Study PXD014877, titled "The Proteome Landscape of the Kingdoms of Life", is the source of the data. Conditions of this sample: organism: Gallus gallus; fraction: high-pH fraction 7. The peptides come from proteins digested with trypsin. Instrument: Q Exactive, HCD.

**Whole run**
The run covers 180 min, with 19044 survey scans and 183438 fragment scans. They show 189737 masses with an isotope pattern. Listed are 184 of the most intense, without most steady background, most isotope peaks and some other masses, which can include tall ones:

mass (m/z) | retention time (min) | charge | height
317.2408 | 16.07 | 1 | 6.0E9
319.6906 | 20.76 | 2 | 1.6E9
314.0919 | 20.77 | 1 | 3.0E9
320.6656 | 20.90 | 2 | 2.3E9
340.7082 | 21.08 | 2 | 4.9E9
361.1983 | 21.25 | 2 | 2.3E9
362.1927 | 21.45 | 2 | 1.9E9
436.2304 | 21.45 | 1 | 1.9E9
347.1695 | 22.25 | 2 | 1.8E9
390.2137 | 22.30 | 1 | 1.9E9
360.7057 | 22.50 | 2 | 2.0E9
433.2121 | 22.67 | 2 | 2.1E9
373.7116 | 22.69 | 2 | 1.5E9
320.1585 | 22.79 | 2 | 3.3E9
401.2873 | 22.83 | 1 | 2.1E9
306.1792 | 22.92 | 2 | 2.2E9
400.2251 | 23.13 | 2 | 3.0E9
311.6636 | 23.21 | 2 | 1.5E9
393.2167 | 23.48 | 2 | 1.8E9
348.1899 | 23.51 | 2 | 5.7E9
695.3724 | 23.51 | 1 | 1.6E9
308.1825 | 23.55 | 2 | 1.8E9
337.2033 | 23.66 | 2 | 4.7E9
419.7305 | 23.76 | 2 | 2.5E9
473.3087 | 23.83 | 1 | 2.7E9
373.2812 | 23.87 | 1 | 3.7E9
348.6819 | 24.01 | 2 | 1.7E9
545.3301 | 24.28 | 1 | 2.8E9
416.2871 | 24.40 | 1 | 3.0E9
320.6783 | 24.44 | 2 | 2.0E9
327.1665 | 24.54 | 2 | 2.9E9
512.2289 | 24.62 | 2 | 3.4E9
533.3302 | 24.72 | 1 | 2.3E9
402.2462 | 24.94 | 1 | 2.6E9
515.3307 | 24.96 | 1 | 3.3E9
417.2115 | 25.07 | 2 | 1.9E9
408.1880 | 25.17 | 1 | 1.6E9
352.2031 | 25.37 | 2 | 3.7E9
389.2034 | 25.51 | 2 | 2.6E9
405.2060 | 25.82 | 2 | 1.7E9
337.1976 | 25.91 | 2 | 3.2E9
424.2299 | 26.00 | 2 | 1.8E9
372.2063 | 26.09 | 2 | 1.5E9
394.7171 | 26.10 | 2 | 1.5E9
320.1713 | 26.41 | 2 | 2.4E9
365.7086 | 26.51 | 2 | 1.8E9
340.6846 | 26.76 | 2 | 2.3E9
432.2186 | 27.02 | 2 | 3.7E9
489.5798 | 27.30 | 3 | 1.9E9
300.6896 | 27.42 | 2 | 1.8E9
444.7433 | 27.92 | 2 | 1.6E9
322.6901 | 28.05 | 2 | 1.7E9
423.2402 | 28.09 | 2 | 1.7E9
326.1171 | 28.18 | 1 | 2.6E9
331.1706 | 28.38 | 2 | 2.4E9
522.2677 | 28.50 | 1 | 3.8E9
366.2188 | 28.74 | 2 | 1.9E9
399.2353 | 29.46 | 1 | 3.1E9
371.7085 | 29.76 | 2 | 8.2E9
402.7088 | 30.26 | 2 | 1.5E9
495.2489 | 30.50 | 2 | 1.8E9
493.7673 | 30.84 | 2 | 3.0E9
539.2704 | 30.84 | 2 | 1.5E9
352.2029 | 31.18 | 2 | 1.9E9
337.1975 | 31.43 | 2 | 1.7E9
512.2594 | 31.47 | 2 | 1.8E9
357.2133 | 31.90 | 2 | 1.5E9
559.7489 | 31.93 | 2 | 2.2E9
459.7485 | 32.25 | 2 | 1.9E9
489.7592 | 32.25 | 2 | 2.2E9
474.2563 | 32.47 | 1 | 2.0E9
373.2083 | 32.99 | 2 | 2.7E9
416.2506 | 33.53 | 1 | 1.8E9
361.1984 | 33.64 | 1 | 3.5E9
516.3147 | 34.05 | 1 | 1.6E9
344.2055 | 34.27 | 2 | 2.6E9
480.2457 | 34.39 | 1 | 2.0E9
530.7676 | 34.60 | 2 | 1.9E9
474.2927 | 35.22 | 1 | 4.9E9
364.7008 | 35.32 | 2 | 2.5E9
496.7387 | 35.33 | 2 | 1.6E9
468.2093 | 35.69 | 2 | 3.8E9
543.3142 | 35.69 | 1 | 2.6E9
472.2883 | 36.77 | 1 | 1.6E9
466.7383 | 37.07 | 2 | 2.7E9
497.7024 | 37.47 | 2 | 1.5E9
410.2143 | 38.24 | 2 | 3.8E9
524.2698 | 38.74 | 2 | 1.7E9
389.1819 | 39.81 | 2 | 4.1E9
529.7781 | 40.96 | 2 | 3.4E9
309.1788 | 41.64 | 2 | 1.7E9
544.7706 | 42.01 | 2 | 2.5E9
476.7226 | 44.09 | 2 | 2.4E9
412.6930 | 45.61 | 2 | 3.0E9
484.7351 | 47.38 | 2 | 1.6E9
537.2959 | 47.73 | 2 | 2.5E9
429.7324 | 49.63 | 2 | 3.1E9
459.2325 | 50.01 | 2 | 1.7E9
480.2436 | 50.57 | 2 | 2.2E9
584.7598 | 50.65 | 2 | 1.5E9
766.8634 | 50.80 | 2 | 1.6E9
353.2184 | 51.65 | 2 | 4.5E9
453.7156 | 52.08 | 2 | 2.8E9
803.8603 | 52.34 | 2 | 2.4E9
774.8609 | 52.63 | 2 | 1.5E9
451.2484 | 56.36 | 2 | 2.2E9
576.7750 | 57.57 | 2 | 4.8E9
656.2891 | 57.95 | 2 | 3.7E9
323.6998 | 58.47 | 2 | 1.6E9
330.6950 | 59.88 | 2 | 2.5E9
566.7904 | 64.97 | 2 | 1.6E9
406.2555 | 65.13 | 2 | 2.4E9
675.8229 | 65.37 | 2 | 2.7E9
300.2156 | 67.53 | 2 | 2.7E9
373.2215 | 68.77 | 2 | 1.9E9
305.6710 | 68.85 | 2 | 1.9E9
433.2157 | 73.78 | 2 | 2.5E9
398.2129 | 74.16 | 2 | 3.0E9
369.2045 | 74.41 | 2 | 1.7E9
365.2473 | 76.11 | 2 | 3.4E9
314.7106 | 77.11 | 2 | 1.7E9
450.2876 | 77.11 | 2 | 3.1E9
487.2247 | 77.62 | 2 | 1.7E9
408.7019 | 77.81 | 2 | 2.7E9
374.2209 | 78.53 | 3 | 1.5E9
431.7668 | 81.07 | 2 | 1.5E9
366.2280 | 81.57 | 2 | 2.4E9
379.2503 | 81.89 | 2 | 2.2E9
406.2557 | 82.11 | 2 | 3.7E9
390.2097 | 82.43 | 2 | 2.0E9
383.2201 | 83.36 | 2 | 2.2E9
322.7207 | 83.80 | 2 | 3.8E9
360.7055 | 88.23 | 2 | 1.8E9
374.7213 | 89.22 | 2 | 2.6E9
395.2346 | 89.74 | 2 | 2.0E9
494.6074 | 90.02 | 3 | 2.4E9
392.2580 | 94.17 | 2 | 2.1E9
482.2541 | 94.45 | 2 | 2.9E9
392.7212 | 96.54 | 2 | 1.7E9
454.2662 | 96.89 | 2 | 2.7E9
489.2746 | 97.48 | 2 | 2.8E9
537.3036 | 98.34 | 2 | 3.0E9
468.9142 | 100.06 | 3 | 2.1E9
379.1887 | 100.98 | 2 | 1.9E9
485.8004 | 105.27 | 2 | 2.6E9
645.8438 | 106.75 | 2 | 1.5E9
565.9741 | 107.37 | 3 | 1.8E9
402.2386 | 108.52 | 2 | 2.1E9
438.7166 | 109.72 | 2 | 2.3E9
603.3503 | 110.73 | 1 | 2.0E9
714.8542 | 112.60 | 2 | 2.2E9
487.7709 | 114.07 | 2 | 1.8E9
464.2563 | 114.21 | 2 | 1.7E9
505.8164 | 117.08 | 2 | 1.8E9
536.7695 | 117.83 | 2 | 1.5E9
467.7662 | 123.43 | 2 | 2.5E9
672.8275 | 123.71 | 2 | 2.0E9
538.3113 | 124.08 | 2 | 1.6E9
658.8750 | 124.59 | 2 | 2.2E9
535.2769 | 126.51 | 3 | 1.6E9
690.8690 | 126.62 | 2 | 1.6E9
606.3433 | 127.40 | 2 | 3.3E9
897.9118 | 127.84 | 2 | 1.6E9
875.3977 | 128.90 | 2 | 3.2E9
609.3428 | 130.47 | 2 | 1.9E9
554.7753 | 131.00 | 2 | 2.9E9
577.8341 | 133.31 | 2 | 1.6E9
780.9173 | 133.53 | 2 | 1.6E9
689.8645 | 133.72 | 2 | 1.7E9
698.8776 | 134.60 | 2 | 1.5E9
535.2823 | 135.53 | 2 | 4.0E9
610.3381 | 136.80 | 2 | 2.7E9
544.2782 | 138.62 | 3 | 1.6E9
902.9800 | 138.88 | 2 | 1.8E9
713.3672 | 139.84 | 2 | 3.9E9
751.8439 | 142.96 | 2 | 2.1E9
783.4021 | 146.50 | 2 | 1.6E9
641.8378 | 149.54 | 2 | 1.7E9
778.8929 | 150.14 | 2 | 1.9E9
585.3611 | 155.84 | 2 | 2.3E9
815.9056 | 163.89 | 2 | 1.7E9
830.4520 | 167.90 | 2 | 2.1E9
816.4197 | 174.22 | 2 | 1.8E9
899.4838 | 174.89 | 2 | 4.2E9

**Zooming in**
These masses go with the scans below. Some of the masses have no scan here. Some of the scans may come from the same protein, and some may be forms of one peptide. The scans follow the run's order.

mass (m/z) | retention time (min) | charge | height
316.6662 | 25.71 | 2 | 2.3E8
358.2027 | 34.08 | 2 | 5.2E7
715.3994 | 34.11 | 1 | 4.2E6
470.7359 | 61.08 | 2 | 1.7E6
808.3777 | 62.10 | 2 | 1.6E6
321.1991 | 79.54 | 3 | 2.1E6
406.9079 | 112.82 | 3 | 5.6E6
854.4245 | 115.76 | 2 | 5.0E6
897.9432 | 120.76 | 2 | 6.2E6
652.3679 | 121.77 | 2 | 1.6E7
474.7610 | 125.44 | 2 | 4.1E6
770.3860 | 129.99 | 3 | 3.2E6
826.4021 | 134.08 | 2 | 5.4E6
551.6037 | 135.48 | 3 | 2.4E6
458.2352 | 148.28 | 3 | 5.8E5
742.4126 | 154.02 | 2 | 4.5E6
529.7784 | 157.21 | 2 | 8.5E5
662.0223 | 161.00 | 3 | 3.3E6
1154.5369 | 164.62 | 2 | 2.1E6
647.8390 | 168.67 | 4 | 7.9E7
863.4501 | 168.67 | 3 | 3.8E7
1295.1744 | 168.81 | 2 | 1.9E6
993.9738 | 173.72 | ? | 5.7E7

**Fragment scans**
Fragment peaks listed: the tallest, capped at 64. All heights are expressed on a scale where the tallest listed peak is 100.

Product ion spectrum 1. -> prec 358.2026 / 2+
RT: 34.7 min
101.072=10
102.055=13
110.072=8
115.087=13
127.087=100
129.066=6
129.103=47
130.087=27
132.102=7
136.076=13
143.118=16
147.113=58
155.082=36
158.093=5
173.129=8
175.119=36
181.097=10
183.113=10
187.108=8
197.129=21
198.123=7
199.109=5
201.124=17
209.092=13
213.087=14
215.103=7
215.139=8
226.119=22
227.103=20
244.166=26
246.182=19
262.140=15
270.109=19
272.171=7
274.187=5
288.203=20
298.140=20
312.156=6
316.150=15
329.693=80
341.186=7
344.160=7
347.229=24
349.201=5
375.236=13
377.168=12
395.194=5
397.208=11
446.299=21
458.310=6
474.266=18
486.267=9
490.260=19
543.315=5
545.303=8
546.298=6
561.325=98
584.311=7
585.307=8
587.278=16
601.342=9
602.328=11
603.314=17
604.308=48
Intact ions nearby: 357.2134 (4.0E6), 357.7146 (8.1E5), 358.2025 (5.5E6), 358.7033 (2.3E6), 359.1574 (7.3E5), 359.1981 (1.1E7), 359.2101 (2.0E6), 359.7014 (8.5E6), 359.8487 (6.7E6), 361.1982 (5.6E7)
Suggested sequence: GPDVSLK
Probability correct: 0.98
Other contenders: none
Fragment matches: 127.087 (a2), 129.103 (y1-H2O), 130.087 (y1-NH3), 147.113 (y1), 155.082 (b2), 173.129 (int. SL-CO), 183.113 (int. SL-H2O), 187.108 (int. VS), 201.124 (int. SL), 213.087 (int. PD), 215.103 (int. DV), 215.139 (y4-NH3^2+), 270.109 (b3), 312.156 (int. PDV), 329.693 (y6^2+), 347.229 (y3), 349.201 (prec-H2O^2+), 446.299 (y4), 543.315 (y5-H2O), 561.325 (y5)

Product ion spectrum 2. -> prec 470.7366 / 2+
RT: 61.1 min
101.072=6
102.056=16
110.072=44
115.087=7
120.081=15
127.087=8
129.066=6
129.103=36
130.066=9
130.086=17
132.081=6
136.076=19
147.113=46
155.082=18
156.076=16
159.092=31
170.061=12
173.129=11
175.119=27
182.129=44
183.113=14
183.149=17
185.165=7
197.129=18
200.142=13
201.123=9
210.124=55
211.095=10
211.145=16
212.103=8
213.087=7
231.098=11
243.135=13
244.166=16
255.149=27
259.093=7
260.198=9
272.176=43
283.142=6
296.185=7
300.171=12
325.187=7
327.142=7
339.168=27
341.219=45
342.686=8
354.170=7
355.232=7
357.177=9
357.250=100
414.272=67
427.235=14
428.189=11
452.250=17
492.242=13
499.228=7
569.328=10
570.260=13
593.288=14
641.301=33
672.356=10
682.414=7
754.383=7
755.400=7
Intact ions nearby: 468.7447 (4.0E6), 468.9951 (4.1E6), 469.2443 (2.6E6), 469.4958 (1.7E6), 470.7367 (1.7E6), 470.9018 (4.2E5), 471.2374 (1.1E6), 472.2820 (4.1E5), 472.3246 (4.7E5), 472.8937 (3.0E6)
Suggested sequence: no peptide assigned

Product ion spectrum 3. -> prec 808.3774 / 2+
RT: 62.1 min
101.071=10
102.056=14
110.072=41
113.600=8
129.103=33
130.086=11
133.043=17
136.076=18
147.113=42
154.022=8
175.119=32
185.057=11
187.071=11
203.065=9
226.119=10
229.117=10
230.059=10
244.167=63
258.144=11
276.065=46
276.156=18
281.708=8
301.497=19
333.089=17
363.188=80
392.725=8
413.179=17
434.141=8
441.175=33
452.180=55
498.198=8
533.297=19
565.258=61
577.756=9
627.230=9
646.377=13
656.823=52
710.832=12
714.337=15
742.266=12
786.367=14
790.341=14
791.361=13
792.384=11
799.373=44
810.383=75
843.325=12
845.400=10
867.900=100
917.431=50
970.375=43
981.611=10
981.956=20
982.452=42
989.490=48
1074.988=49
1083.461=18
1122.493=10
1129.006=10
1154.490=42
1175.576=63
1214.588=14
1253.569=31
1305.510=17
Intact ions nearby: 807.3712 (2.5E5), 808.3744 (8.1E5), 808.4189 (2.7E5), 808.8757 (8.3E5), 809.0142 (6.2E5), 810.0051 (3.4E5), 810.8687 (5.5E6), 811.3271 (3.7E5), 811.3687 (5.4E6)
Suggested sequence: TSDHGEDEVIAVSEK
Probability correct: 0.99
Other contenders: none
Fragment matches: 102.056 (immonium E), 110.072 (immonium H), 129.103 (y1-H2O), 130.086 (y1-NH3), 147.113 (y1), 258.144 (y2-H2O), 276.156 (y2), 363.188 (y3), 413.179 (a4), 441.175 (b4), 498.198 (b5), 533.297 (y5), 577.756 (b11^2+), 627.230 (b6), 646.377 (y6), 656.823 (y12^2+), 714.337 (y13^2+), 742.266 (b7), 799.373 (prec-H2O^2+), 970.375 (b9), 1083.461 (b10), 1154.490 (b11), 1175.576 (y11), 1253.569 (b12)

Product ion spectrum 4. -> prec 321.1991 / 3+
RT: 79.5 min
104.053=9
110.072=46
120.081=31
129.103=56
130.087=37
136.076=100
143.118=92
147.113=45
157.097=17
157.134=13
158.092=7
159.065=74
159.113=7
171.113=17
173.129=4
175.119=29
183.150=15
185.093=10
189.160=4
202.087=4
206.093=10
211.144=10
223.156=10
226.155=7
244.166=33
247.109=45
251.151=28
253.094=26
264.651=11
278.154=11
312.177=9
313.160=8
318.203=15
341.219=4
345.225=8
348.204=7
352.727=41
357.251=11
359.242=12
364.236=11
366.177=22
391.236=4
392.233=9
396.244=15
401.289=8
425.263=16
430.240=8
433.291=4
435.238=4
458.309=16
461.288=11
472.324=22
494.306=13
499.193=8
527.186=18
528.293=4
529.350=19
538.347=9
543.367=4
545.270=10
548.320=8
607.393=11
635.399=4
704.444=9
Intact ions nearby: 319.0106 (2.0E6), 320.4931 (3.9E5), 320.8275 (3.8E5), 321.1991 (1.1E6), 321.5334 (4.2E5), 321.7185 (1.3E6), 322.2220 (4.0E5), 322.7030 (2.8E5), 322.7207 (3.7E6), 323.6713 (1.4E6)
Suggested sequence: AVSPLHLPK
Probability correct: 0.99
Other contenders: none
Fragment matches: 110.072 (immonium H), 129.103 (y1-H2O), 130.087 (y1-NH3), 143.118 (a2), 147.113 (y1), 171.113 (b2), 226.155 (y2-H2O), 244.166 (y2), 348.204 (int. PLH), 352.727 (y6^2+), 357.251 (y3), 364.236 (int. LHL), 396.244 (y7^2+), 435.238 (int. SPLH), 461.288 (int. PLHL), 494.306 (y4), 607.393 (y5), 704.444 (y6)

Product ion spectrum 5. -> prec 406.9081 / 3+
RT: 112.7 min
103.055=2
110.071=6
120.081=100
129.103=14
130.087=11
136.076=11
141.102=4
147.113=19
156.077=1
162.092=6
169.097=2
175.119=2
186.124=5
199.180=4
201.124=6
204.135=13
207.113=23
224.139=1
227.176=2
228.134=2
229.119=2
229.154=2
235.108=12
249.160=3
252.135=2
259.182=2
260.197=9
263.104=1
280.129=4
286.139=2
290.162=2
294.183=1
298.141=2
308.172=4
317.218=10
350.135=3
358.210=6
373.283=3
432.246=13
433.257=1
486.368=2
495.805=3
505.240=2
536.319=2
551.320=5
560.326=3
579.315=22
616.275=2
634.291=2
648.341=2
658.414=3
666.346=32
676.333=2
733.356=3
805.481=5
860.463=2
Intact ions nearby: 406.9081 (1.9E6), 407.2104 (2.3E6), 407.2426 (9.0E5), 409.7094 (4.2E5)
Suggested sequence: KADVFLGDIIK
Probability correct: 0.80
Other contenders: FQADTAVLLIK, probability 0.05
Different peptides fit this precursor.
Fragment matches, assuming the first: 120.081 (immonium F), 129.103 (y1-H2O), 130.087 (y1-NH3), 147.113 (y1), 260.197 (y2), 286.139 (int. ADV), 298.141 (b3-NH3), 373.283 (y3), 658.414 (y6), 805.481 (y7)

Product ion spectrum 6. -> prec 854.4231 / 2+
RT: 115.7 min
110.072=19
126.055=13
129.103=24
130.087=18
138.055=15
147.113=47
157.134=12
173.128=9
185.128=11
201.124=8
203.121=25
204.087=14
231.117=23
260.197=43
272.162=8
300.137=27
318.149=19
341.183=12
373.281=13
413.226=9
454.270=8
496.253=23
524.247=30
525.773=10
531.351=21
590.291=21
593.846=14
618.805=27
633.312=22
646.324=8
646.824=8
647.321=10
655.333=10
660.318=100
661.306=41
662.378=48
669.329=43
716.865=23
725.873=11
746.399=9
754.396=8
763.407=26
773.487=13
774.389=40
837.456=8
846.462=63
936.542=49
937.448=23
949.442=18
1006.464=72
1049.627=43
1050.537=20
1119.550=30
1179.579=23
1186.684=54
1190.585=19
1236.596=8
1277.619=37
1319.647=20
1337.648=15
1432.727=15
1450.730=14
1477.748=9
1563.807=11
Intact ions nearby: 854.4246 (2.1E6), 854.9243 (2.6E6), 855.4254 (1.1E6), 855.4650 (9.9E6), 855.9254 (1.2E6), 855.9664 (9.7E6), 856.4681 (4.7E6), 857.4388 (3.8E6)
Suggested sequence: MVSISALGGC(cam)SQELQK
Probability correct: 0.98
Other contenders: none
Fragment matches: 129.103 (y1-H2O), 130.087 (y1-NH3), 147.113 (y1), 203.121 (a2), 231.117 (b2), 272.162 (int. ISA), 300.137 (b3-H2O), 318.149 (b3), 413.226 (b4-H2O), 949.442 (y8), 1006.464 (y9), 1119.550 (y10), 1190.585 (y11), 1277.619 (y12)

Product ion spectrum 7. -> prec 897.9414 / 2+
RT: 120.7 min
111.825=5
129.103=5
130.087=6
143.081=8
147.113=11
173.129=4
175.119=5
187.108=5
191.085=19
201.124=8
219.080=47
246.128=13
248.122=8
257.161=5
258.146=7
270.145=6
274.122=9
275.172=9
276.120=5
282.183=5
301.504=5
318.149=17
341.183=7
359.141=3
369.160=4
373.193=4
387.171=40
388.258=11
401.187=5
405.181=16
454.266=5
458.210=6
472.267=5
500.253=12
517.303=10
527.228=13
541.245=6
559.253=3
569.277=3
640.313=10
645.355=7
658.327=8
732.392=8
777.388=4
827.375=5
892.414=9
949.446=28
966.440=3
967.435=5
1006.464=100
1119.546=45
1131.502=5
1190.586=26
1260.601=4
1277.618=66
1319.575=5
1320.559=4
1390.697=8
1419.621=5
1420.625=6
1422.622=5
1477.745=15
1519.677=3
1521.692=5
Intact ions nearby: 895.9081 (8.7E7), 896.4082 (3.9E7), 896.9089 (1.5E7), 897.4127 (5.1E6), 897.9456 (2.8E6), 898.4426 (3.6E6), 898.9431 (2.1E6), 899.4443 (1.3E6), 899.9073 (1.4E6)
Against scan 6, the neutral mass is about 87.04 Da heavier. Shared peaks include that scan's y1, y8, y9, y10, y11 and y12. Shifted by that mass: that scan's b2 to 318.149 (b3 here), b3 to 405.181 (b4 here).
Suggested sequence: SMVSISALGGC(cam)SQELQK
Probability correct: 0.99
Other contenders: none
Fragment matches: 129.103 (y1-H2O), 130.087 (y1-NH3), 147.113 (y1), 173.129 (int. SI-CO), 187.108 (int. VS), 191.085 (a2), 201.124 (int. SI), 219.080 (b2), 257.161 (y2-H2O), 258.146 (y2-NH3), 275.172 (y2), 318.149 (b3), 387.171 (b4-H2O), 388.258 (y3), 405.181 (b4), 500.253 (b5-H2O), 517.303 (y4), 645.355 (y5), 658.327 (b7-H2O), 732.392 (y6), 892.414 (y7), 949.446 (y8), 1006.464 (y9), 1119.546 (y10), 1190.586 (y11), 1260.601 (y12-NH3), 1277.618 (y12), 1390.697 (y13), 1477.745 (y14)

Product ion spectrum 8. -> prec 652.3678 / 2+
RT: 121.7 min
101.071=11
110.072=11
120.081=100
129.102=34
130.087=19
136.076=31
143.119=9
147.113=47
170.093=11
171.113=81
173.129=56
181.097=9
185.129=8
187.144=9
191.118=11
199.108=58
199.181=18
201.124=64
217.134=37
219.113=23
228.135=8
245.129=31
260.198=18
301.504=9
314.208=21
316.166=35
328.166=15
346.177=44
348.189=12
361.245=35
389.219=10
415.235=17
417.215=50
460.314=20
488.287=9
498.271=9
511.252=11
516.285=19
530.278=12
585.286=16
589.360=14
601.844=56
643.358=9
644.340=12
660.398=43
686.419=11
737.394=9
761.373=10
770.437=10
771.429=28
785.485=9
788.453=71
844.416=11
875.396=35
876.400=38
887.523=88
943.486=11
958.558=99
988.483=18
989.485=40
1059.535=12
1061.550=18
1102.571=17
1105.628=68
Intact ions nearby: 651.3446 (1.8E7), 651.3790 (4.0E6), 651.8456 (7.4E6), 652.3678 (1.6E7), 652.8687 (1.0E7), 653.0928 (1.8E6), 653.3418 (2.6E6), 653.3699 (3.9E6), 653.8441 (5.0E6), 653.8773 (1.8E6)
Suggested sequence: TPFAVQAEVTLK
Probability correct: 0.99
Other contenders: none
Fragment matches: 101.071 (immonium Q), 120.081 (immonium F), 129.102 (y1-H2O), 130.087 (y1-NH3), 147.113 (y1), 171.113 (a2), 173.129 (int. VT-CO), 181.097 (b2-H2O), 191.118 (int. FA-CO), 199.108 (b2), 201.124 (int. VT), 217.134 (int. PF-CO), 219.113 (int. FA), 228.135 (int. VQ), 245.129 (int. PF), 260.198 (y2), 314.208 (int. VTL), 316.166 (int. PFA), 328.166 (b3-H2O), 346.177 (b3), 361.245 (y3), 389.219 (a4), 415.235 (int. PFAV), 417.215 (b4), 460.314 (y4), 488.287 (a5), 498.271 (b5-H2O), 516.285 (b5), 589.360 (y5), 601.844 (y11^2+), 643.358 (prec-H2O^2+), 644.340 (b6), 660.398 (y6), 770.437 (y7-H2O), 771.429 (y7-NH3), 788.453 (y7), 844.416 (b8), 887.523 (y8), 943.486 (b9), 958.558 (y9), 1105.628 (y10)

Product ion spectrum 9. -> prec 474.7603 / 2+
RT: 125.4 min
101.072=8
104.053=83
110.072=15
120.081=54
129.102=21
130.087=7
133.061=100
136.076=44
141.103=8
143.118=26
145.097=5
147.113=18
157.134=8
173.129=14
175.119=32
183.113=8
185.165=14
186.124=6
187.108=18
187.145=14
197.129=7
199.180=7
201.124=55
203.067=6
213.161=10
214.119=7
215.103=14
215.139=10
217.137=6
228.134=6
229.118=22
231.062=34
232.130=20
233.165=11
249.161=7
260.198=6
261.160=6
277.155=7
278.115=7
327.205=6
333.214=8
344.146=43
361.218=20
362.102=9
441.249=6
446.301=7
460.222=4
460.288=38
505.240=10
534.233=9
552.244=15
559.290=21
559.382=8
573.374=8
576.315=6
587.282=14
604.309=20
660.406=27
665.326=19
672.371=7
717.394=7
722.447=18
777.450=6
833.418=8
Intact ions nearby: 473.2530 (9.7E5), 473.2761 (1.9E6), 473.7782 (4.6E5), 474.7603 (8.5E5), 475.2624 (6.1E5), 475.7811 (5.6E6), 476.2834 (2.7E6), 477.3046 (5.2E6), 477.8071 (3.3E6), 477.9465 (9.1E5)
Suggested sequence: YGGLNVLVN
Probability correct: 0.99
Other contenders: none
Fragment matches: 133.061 (y1), 136.076 (immonium Y), 214.119 (y2-H2O), 215.103 (y2-NH3), 228.134 (int. GGL), 232.130 (y2), 278.115 (b3), 327.205 (y3-H2O), 505.240 (b5), 576.315 (a6), 587.282 (b6-NH3), 604.309 (b6), 717.394 (b7)

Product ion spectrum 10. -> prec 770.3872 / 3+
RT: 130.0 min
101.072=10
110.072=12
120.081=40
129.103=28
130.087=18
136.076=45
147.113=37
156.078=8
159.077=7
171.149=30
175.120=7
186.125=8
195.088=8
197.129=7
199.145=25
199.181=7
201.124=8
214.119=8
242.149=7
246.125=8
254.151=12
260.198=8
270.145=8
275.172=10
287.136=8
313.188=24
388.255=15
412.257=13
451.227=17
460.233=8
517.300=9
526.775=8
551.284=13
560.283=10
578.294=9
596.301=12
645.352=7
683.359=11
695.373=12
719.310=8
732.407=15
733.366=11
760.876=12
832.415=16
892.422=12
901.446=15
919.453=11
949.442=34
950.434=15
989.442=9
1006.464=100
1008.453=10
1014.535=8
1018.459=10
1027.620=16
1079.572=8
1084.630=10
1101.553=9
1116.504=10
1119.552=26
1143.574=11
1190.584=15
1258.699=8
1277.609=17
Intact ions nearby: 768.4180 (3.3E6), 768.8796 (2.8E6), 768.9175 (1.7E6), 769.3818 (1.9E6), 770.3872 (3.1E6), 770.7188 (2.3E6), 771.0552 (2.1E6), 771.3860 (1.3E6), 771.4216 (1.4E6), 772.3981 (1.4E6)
Compared with scan 7, this peptide measures about 514.27 Da heavier. Recurring here: that scan's y3, y4, y5, y7, y8, y9, y11 and y12. Shifted by that mass: that scan's b2 to 733.366 (b7 here), b3 to 832.415 (b8 here), b4 to 919.453 (b9 here).
Suggested sequence: VVNVSSM(ox)VSISALGGC(cam)SQELQK
Probability correct: 0.99
Other contenders: none
Fragment matches: 101.072 (immonium Q), 129.103 (y1-H2O), 130.087 (y1-NH3), 147.113 (y1), 159.077 (int. SA), 171.149 (a2), 186.125 (int. VN-CO), 199.145 (b2), 201.124 (int. SI), 214.119 (int. VN), 242.149 (int. LQ), 275.172 (y2), 313.188 (b3), 388.255 (y3), 412.257 (b4), 517.300 (y4), 560.283 (y10^2+), 645.352 (y5), 733.366 (b7), 832.415 (b8), 892.422 (y7), 901.446 (b9-H2O), 919.453 (b9), 949.442 (y8), 989.442 (y9-NH3), 1006.464 (y9), 1014.535 (b10-H2O), 1101.553 (b11-H2O), 1190.584 (y11), 1277.609 (y12)

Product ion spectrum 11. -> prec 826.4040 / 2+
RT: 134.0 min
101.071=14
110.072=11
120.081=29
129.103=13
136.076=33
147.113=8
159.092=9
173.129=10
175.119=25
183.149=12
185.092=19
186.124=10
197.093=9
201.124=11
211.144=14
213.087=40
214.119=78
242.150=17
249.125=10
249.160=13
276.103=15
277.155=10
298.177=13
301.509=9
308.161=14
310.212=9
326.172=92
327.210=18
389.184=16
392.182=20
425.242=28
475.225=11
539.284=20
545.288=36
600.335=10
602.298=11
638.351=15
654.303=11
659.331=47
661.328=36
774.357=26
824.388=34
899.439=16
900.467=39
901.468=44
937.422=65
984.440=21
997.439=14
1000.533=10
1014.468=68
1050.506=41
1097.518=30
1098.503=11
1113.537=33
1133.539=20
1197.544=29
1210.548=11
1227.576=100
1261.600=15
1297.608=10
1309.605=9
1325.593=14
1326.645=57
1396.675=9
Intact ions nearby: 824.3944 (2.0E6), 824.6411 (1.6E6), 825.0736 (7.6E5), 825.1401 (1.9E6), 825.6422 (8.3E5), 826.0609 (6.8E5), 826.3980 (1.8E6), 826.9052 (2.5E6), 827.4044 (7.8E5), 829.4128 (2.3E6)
Suggested sequence: VNLQM(ox)IYDNPLC(cam)R
Probability correct: 0.99
Other contenders: none
Fragment matches: 101.071 (immonium Q), 136.076 (immonium Y), 175.119 (y1), 186.124 (a2), 197.093 (b2-NH3), 214.119 (b2), 389.184 (int. LQM(ox)), 392.182 (int. IYD), 545.288 (y4), 602.298 (b5), 654.303 (y10-H2O^2+), 659.331 (y5), 774.357 (y6), 937.422 (y7), 1050.506 (y8), 1133.539 (y9-CH4SO), 1197.544 (y9), 1261.600 (y10-CH4SO), 1325.593 (y10)

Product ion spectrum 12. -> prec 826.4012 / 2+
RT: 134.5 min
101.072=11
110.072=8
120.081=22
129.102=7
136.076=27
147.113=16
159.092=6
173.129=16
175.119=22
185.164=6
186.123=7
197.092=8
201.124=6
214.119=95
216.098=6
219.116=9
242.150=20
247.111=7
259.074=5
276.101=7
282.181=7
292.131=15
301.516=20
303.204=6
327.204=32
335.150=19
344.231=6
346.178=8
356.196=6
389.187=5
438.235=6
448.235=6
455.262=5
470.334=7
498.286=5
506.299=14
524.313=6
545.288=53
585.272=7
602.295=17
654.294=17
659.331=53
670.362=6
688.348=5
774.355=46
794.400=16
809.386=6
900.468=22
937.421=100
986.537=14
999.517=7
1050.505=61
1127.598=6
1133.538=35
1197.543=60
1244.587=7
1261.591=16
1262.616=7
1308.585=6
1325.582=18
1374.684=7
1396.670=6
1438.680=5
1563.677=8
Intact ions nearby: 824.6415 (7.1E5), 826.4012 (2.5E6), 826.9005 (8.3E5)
The same precursor as scan 11. The peaks in common include scan 11's b5, y1, y4, y5, y6, y7, y8 and y9.
Suggested sequence: VNLQM(ox)IYDNPLC(cam)R
Probability correct: 0.99
Other contenders: none
Fragment matches: 101.072 (immonium Q), 136.076 (immonium Y), 175.119 (y1), 186.123 (a2), 197.092 (b2-NH3), 214.119 (b2), 242.150 (int. LQ), 276.101 (int. QM(ox)), 327.204 (b3), 335.150 (y2), 356.196 (int. NLQ), 389.187 (int. LQM(ox)), 438.235 (b4-NH3), 448.235 (y3), 455.262 (b4), 545.288 (y4), 585.272 (b5-NH3), 602.295 (b5), 654.294 (y10-H2O^2+), 659.331 (y5), 774.355 (y6), 794.400 (prec-CH4SO^2+), 937.421 (y7), 1050.505 (y8), 1133.538 (y9-CH4SO), 1197.543 (y9), 1308.585 (y10-NH3), 1374.684 (y11-CH4SO), 1438.680 (y11)

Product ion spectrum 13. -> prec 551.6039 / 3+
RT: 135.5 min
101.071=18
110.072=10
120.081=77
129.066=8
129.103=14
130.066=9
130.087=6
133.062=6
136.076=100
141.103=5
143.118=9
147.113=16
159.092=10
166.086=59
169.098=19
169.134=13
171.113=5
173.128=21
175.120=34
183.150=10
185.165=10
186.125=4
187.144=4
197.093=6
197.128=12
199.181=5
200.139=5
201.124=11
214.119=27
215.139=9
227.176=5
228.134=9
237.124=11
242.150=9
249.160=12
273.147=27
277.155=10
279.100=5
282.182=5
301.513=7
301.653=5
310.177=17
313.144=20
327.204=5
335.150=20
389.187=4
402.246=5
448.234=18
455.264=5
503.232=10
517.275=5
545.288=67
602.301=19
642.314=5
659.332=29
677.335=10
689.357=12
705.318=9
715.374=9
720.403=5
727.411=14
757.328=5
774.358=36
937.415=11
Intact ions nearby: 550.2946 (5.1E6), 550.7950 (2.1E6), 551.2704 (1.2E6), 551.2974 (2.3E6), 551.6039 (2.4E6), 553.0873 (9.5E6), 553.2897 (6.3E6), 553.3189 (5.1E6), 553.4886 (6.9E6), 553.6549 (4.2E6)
Suggested sequence: VNLQM(ox)IYDNPLC(cam)R at M+1
Probability correct: 0.99
Other contenders: none
Fragment matches: 101.071 (immonium Q), 136.076 (immonium Y), 175.120 (y1), 186.125 (a2), 197.093 (b2-NH3), 200.139 (int. NL-CO), 214.119 (b2), 228.134 (int. NL), 242.150 (int. LQ), 249.160 (int. IY-CO), 273.147 (y4^2+), 277.155 (int. IY), 279.100 (int. YD), 310.177 (b3-NH3), 327.204 (b3), 335.150 (y2), 389.187 (int. LQM(ox)), 448.234 (y3), 455.264 (b4), 503.232 (int. NLQM(ox)), 545.288 (y4), 602.301 (b5), 659.332 (y5), 715.374 (b6), 757.328 (y6-NH3), 774.358 (y6), 937.415 (y7)

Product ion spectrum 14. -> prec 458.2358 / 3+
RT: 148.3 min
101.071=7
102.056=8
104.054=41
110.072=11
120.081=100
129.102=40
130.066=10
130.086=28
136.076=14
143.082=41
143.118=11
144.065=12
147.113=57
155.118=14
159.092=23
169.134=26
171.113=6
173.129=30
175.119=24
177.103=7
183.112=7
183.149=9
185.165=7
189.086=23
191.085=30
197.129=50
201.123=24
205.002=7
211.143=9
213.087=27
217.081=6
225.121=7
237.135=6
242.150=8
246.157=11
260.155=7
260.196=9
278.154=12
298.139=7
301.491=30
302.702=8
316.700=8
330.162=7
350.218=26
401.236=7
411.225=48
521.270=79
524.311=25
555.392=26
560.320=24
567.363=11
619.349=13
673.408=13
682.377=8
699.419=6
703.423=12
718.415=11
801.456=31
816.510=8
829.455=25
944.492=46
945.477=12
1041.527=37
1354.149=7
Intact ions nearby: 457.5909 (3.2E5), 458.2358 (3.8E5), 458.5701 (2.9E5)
Suggested sequence: ISMPDFDLH(cam)LK
Probability correct: 0.75
Other contenders: none
Fragment matches: 104.054 (immonium M), 110.072 (immonium H), 120.081 (immonium F), 129.102 (y1-H2O), 130.086 (y1-NH3), 147.113 (y1), 173.129 (a2), 183.112 (b2-H2O), 201.123 (b2), 260.196 (y2), 521.270 (y8^2+), 567.363 (y4), 682.377 (y5), 829.455 (y6), 944.492 (y7), 1041.527 (y8)

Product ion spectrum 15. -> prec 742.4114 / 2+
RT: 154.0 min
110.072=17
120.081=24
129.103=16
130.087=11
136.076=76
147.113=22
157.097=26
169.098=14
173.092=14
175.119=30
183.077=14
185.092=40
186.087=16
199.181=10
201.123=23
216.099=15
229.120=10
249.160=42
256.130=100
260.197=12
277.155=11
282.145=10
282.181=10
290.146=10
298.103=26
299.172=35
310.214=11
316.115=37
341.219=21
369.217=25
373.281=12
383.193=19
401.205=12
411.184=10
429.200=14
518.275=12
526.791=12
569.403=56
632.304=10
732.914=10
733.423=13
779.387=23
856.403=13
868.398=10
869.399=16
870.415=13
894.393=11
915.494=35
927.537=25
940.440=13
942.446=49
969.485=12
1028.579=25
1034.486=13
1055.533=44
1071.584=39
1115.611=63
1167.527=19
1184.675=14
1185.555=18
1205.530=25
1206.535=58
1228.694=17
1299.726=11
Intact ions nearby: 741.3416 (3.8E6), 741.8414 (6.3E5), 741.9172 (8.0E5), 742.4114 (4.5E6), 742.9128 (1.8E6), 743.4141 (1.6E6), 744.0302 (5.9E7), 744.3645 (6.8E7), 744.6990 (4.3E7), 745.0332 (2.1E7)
Suggested sequence: SPALSTWGDPVLLK
Probability correct: 0.99
Other contenders: none
Fragment matches: 129.103 (y1-H2O), 130.087 (y1-NH3), 147.113 (y1), 157.097 (a2), 185.092 (b2), 256.130 (b3), 260.197 (y2), 282.181 (int. PAL), 310.214 (int. PVL), 341.219 (a4), 369.217 (b4), 373.281 (y3), 569.403 (y5), 927.537 (y8), 1028.579 (y9), 1115.611 (y10), 1228.694 (y11), 1299.726 (y12)

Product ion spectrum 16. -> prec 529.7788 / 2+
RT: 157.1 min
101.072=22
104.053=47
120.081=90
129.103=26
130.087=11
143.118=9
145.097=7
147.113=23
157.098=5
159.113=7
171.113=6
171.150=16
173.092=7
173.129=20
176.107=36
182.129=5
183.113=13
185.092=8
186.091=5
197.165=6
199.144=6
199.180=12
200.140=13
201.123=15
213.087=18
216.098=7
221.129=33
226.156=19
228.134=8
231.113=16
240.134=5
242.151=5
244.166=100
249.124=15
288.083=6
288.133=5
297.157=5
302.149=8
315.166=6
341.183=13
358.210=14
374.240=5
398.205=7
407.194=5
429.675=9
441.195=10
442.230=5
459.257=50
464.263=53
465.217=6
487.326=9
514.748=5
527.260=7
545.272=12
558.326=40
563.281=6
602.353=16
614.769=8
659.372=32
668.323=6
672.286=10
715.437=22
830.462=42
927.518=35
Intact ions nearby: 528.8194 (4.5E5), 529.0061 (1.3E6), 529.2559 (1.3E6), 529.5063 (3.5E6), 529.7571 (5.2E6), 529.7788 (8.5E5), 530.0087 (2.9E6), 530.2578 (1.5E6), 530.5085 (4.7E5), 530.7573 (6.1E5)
Suggested sequence: MPDIDLNLK
Probability correct: 0.50
Other contenders: MPDLDLNLK, probability 0.50
The I/L forms fit the peaks equally well.
Fragment matches, assuming the first: 104.053 (immonium M), 129.103 (y1-H2O), 130.087 (y1-NH3), 147.113 (y1), 244.166 (y4^2+), 374.240 (y3), 464.263 (y8^2+), 487.326 (y4), 602.353 (y5), 668.323 (int. PDIDLN), 715.437 (y6), 830.462 (y7), 927.518 (y8)

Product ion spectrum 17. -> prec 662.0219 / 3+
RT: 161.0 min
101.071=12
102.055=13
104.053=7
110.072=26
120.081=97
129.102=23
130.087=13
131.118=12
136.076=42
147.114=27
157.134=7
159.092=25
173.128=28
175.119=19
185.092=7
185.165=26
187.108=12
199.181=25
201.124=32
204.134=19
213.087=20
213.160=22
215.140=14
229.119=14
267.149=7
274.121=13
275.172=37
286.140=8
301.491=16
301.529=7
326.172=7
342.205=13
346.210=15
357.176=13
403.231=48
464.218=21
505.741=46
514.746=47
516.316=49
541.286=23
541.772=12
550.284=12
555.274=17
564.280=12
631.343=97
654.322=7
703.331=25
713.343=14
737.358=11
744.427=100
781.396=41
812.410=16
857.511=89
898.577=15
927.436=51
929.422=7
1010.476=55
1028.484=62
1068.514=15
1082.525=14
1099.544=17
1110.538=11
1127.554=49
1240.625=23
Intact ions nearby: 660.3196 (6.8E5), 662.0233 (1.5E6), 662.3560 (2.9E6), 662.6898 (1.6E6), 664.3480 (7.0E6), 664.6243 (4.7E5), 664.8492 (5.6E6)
Suggested sequence: not identified

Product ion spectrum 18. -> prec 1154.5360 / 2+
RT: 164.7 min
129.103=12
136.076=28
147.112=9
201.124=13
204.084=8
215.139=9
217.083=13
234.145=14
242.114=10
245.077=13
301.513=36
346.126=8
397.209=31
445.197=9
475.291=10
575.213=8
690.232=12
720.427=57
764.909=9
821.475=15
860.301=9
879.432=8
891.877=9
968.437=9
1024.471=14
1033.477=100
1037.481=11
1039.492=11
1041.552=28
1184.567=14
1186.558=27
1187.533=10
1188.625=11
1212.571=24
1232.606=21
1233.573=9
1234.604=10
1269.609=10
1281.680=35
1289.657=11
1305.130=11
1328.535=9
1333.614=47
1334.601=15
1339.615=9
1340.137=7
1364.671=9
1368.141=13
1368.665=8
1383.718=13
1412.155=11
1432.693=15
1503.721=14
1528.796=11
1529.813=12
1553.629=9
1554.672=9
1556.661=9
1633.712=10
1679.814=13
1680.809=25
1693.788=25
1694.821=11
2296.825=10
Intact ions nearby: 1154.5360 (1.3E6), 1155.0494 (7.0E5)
Suggested sequence: ELPGSMSDDSTFGYTPLLYSK
Probability correct: 0.99
Other contenders: none
Fragment matches: 129.103 (y1-H2O), 136.076 (immonium Y), 147.112 (y1), 215.139 (a2), 234.145 (y2), 242.114 (int. PGS), 397.209 (b4), 575.213 (int. PGSMSD), 720.427 (y6), 821.475 (y7), 1024.471 (y19-H2O^2+), 1033.477 (y19^2+), 1041.552 (y9), 1188.625 (y10), 1289.657 (y11), 1693.788 (y15)

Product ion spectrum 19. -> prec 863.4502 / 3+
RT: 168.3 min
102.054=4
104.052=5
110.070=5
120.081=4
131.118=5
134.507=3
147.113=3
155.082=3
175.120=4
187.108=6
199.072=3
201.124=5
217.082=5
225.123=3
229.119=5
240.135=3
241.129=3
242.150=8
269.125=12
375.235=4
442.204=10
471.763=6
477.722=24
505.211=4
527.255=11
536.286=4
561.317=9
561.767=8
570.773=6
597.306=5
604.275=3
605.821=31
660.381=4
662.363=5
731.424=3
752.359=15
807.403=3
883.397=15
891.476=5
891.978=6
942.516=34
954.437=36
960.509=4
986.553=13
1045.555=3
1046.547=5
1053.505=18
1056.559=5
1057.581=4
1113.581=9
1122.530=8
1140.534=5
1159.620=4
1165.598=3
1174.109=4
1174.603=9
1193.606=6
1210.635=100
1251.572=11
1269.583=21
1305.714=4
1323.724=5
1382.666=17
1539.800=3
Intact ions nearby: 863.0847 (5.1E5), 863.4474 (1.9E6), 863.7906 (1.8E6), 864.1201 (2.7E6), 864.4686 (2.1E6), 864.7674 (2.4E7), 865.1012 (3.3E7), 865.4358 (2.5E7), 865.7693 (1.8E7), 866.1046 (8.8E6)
Suggested sequence: LQEEGLHPLFHQLDIDDLQSIK
Probability correct: 0.60
Other contenders: none
Fragment matches: 102.054 (immonium E), 110.070 (immonium H), 120.081 (immonium F), 147.113 (y1), 225.123 (b2-NH3), 242.150 (b2), 807.403 (b7), 891.476 (y15^2+), 891.978 (y15^2+ isotope), 1046.547 (y9), 1159.620 (y10), 1165.598 (y20-NH3^2+), 1174.109 (y20^2+), 1174.603 (y20^2+ isotope)

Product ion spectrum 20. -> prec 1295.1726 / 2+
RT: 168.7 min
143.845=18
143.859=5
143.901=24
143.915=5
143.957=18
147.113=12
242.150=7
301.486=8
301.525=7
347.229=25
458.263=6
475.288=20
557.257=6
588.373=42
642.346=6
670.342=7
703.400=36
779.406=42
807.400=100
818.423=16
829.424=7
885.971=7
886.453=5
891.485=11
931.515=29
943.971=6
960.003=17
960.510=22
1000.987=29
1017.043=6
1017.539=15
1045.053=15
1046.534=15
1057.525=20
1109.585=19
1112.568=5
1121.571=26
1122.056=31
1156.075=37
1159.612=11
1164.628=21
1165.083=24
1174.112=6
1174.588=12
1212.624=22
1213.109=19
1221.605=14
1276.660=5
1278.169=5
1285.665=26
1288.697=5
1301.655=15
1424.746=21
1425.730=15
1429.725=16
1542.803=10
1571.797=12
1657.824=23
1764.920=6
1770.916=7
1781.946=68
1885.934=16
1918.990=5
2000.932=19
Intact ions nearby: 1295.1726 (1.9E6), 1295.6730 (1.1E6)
Suggested sequence: LQEEGLHPLFHQLDIDDLQSIK at M+1
Probability correct: 0.99
Other contenders: none
Fragment matches: 147.113 (y1), 242.150 (b2), 347.229 (y3), 458.263 (y4-NH3), 475.288 (y4), 557.257 (b5), 588.373 (y5), 642.346 (a6), 670.342 (b6), 703.400 (y6), 779.406 (a7), 807.400 (b7), 818.423 (y7), 829.424 (b14^2+), 885.971 (b15^2+), 886.453 (b8-H2O), 891.485 (y15^2+), 931.515 (y8), 960.003 (y16^2+), 960.510 (y16^2+ isotope), 1000.987 (b17^2+), 1017.539 (b9), 1045.053 (y18^2+), 1046.534 (y9), 1057.525 (b18^2+), 1109.585 (y19^2+), 1112.568 (b19-H2O^2+), 1121.571 (b19^2+), 1156.075 (b20-H2O^2+), 1159.612 (y10), 1164.628 (b10), 1165.083 (b20^2+), 1174.112 (y20^2+), 1212.624 (b21-H2O^2+), 1213.109 (b21-NH3^2+), 1221.605 (b21^2+), 1285.665 (prec-H2O^2+), 1301.655 (b11), 1424.746 (y12), 1429.725 (b12), 1542.803 (b13), 1571.797 (y13), 1657.824 (b14), 1764.920 (y15-NH3), 1770.916 (b15), 1781.946 (y15), 1885.934 (b16), 1918.990 (y16), 2000.932 (b17)

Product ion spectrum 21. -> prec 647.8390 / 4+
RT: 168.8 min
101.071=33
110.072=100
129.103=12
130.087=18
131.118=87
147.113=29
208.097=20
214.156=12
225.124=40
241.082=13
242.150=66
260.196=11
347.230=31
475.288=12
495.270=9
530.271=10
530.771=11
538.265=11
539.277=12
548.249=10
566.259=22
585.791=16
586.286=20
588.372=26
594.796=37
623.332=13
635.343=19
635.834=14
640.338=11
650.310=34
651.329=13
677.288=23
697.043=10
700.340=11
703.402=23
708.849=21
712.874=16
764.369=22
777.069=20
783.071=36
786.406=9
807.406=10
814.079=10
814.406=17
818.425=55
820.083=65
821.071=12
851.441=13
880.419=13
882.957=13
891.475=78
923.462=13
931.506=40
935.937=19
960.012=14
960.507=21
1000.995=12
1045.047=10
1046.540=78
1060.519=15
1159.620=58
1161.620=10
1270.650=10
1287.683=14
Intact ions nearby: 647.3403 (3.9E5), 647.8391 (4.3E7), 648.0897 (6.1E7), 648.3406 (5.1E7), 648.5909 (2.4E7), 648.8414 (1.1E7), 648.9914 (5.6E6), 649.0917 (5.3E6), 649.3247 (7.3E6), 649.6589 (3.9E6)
Suggested sequence: LQEEGLHPLFHQLDIDDLQSIK
Probability correct: 0.99
Other contenders: none
Fragment matches: 101.071 (immonium Q), 110.072 (immonium H), 129.103 (y1-H2O), 130.087 (y1-NH3), 147.113 (y1), 214.156 (a2), 225.124 (b2-NH3), 242.150 (b2), 260.196 (y2), 347.230 (y3), 475.288 (y4), 495.270 (int. HPLF), 588.372 (y5), 623.332 (int. PLFHQ), 635.343 (y11-H2O^2+), 635.834 (y11-NH3^2+), 640.338 (y16^3+), 651.329 (b11^2+), 697.043 (y18^3+), 703.402 (y6), 712.874 (y12^2+), 783.071 (y20^3+), 786.406 (y13^2+), 807.406 (b7), 818.425 (y7), 882.957 (y15-NH3^2+), 891.475 (y15^2+), 931.506 (y8), 960.012 (y16^2+), 960.507 (y16^2+ isotope), 1000.995 (b17^2+), 1045.047 (y18^2+), 1046.540 (y9), 1159.620 (y10), 1270.650 (y11-NH3), 1287.683 (y11)

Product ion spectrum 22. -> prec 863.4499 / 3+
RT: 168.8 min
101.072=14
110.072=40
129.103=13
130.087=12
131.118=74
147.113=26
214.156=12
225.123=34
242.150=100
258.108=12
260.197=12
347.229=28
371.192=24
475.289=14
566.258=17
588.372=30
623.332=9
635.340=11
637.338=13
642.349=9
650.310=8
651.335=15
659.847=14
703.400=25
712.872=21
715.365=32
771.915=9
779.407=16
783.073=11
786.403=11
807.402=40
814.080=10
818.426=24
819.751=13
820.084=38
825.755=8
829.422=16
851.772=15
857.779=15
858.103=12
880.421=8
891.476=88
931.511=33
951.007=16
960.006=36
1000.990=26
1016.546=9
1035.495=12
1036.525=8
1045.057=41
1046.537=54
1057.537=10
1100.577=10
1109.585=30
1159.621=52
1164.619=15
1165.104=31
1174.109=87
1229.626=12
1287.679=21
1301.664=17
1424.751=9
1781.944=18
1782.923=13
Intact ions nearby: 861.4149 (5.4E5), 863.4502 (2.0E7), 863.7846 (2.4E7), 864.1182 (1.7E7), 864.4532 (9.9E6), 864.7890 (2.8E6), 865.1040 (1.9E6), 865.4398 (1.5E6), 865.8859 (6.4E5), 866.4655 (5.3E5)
Same neutral mass as scan 21, in a different charge state and at about the same time. Recurring here: that scan's y10, y11, y12^2+, y13^2+, y15^2+, y16^2+, y18^2+ and y20^3+.
Suggested sequence: LQEEGLHPLFHQLDIDDLQSIK
Probability correct: 0.99
Other contenders: none
Fragment matches: 101.072 (immonium Q), 110.072 (immonium H), 129.103 (y1-H2O), 130.087 (y1-NH3), 147.113 (y1), 214.156 (a2), 225.123 (b2-NH3), 242.150 (b2), 258.108 (int. QE), 260.197 (y2), 347.229 (y3), 371.192 (b3), 475.289 (y4), 588.372 (y5), 623.332 (int. PLFHQ), 635.340 (y11-H2O^2+), 651.335 (b11^2+), 703.400 (y6), 712.872 (y12^2+), 715.365 (b12^2+), 779.407 (a7), 783.073 (y20^3+), 786.403 (y13^2+), 807.402 (b7), 818.426 (y7), 825.755 (y21^3+), 829.422 (b14^2+), 857.779 (prec-NH3^3+), 891.476 (y15^2+), 931.511 (y8), 951.007 (y16-H2O^2+), 960.006 (y16^2+), 1000.990 (b17^2+), 1016.546 (y17^2+), 1045.057 (y18^2+), 1046.537 (y9), 1057.537 (b18^2+), 1100.577 (y19-H2O^2+), 1109.585 (y19^2+), 1159.621 (y10), 1165.104 (y20-H2O^2+), 1174.109 (y20^2+), 1229.626 (y21-NH3^2+), 1287.679 (y11), 1301.664 (b11), 1424.751 (y12), 1781.944 (y15)

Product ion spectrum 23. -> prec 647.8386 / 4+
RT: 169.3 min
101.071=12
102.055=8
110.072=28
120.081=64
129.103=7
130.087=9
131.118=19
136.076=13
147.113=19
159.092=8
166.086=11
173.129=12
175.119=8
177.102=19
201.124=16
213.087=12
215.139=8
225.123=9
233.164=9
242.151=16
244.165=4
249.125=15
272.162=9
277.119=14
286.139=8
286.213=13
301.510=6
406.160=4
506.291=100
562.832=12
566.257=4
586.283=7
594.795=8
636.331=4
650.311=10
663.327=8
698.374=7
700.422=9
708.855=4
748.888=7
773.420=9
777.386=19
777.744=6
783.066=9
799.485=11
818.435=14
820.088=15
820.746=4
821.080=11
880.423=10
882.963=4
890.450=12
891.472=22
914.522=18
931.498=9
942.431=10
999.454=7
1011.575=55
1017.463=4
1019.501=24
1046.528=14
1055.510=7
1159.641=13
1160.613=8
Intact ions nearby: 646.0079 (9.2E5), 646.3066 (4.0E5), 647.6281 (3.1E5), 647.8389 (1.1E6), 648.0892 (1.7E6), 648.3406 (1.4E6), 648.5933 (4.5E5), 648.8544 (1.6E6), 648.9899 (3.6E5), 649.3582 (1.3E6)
The same precursor as scan 21. Recurring here: that scan's b2, y1, y7, y8, y9, y10, y15^2+ and y20^3+.
Suggested sequence: LQEEGLHPLFHQLDIDDLQSIK
Probability correct: 0.90
Other contenders: none
Fragment matches: 101.071 (immonium Q), 102.055 (immonium E), 110.072 (immonium H), 120.081 (immonium F), 129.103 (y1-H2O), 130.087 (y1-NH3), 147.113 (y1), 225.123 (b2-NH3), 242.151 (b2), 777.386 (y13-H2O^2+), 783.066 (y20^3+), 818.435 (y7), 882.963 (y15-NH3^2+), 891.472 (y15^2+), 931.498 (y8), 1046.528 (y9), 1159.641 (y10)

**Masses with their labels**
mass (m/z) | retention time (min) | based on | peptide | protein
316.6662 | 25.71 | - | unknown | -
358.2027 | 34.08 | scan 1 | GPDVSLK | AHNAK (or a close relative)
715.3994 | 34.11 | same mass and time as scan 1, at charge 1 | GPDVSLK | AHNAK (or a close relative)
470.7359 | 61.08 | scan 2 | unknown | -
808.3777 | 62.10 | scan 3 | TSDHGEDEVIAVSEK | ARID5B
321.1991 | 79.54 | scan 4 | AVSPLHLPK | ARID5B
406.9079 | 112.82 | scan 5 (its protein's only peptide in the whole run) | KADVFLGDIIK (uncertain) | Uncharacterized protein, isoform B (M9PCI1), if the peptide is right (rests on one peptide)
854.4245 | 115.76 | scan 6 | MVSISALGGC(cam)SQELQK | CBR3
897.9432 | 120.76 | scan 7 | SMVSISALGGC(cam)SQELQK | CBR3
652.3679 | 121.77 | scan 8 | TPFAVQAEVTLK | CBR3
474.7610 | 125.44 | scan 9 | YGGLNVLVN | CBR3 (or a close relative)
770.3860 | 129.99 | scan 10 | VVNVSSM(ox)VSISALGGC(cam)SQELQK | CBR3
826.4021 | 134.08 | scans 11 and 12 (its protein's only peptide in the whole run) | VNLQM(ox)IYDNPLC(cam)R | phenylalanine--tRNA ligase (A0A8V0XGA7) (rests on one peptide)
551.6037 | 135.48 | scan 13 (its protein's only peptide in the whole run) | VNLQM(ox)IYDNPLC(cam)R at M+1 | phenylalanine--tRNA ligase (A0A8V0XGA7) (rests on one peptide)
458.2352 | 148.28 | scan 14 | ISMPDFDLH(cam)LK (uncertain) | AHNAK, if the peptide is right
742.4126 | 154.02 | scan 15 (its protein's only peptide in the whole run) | SPALSTWGDPVLLK | POMGNT1 (rests on one peptide)
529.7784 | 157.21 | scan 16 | MPDIDLNLK (I or L uncertain) | AHNAK
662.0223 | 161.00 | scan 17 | unknown | -
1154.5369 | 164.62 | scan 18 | ELPGSMSDDSTFGYTPLLYSK | ARID5B
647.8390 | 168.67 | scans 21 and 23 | LQEEGLHPLFHQLDIDDLQSIK | CBR3
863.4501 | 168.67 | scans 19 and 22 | LQEEGLHPLFHQLDIDDLQSIK | CBR3
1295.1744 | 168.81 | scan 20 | LQEEGLHPLFHQLDIDDLQSIK at M+1 | CBR3
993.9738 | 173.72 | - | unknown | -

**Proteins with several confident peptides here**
- Scans 1 and 16: 2 peptides of Neuroblast differentiation-associated protein AHNAK (AHNAK, Q09666, Homo sapiens). These scans cover residues 2709-2717 and 5275-5281 of its 5890 residues. 1 of the peptides could also come from a close relative. Scan 14 may belong here too.
- Scans 3, 4 and 18: 3 peptides of AT-rich interactive domain-containing protein 5B (ARID5B, Q5ZJ69). These scans cover residues 89-103, 657-677 and 1028-1036 of its 1185 residues.
- Scans 6, 7, 8, 9, 10, 20, 21, 22 and 23: 6 peptides of carbonyl reductase (NADPH) (CBR3, A0A8V0YHY0). These scans cover residues 150-171, 181-189, 201-212 and 235-256 of its 377 residues. 1 of the peptides could also come from a close relative. Scan 19 may belong here too.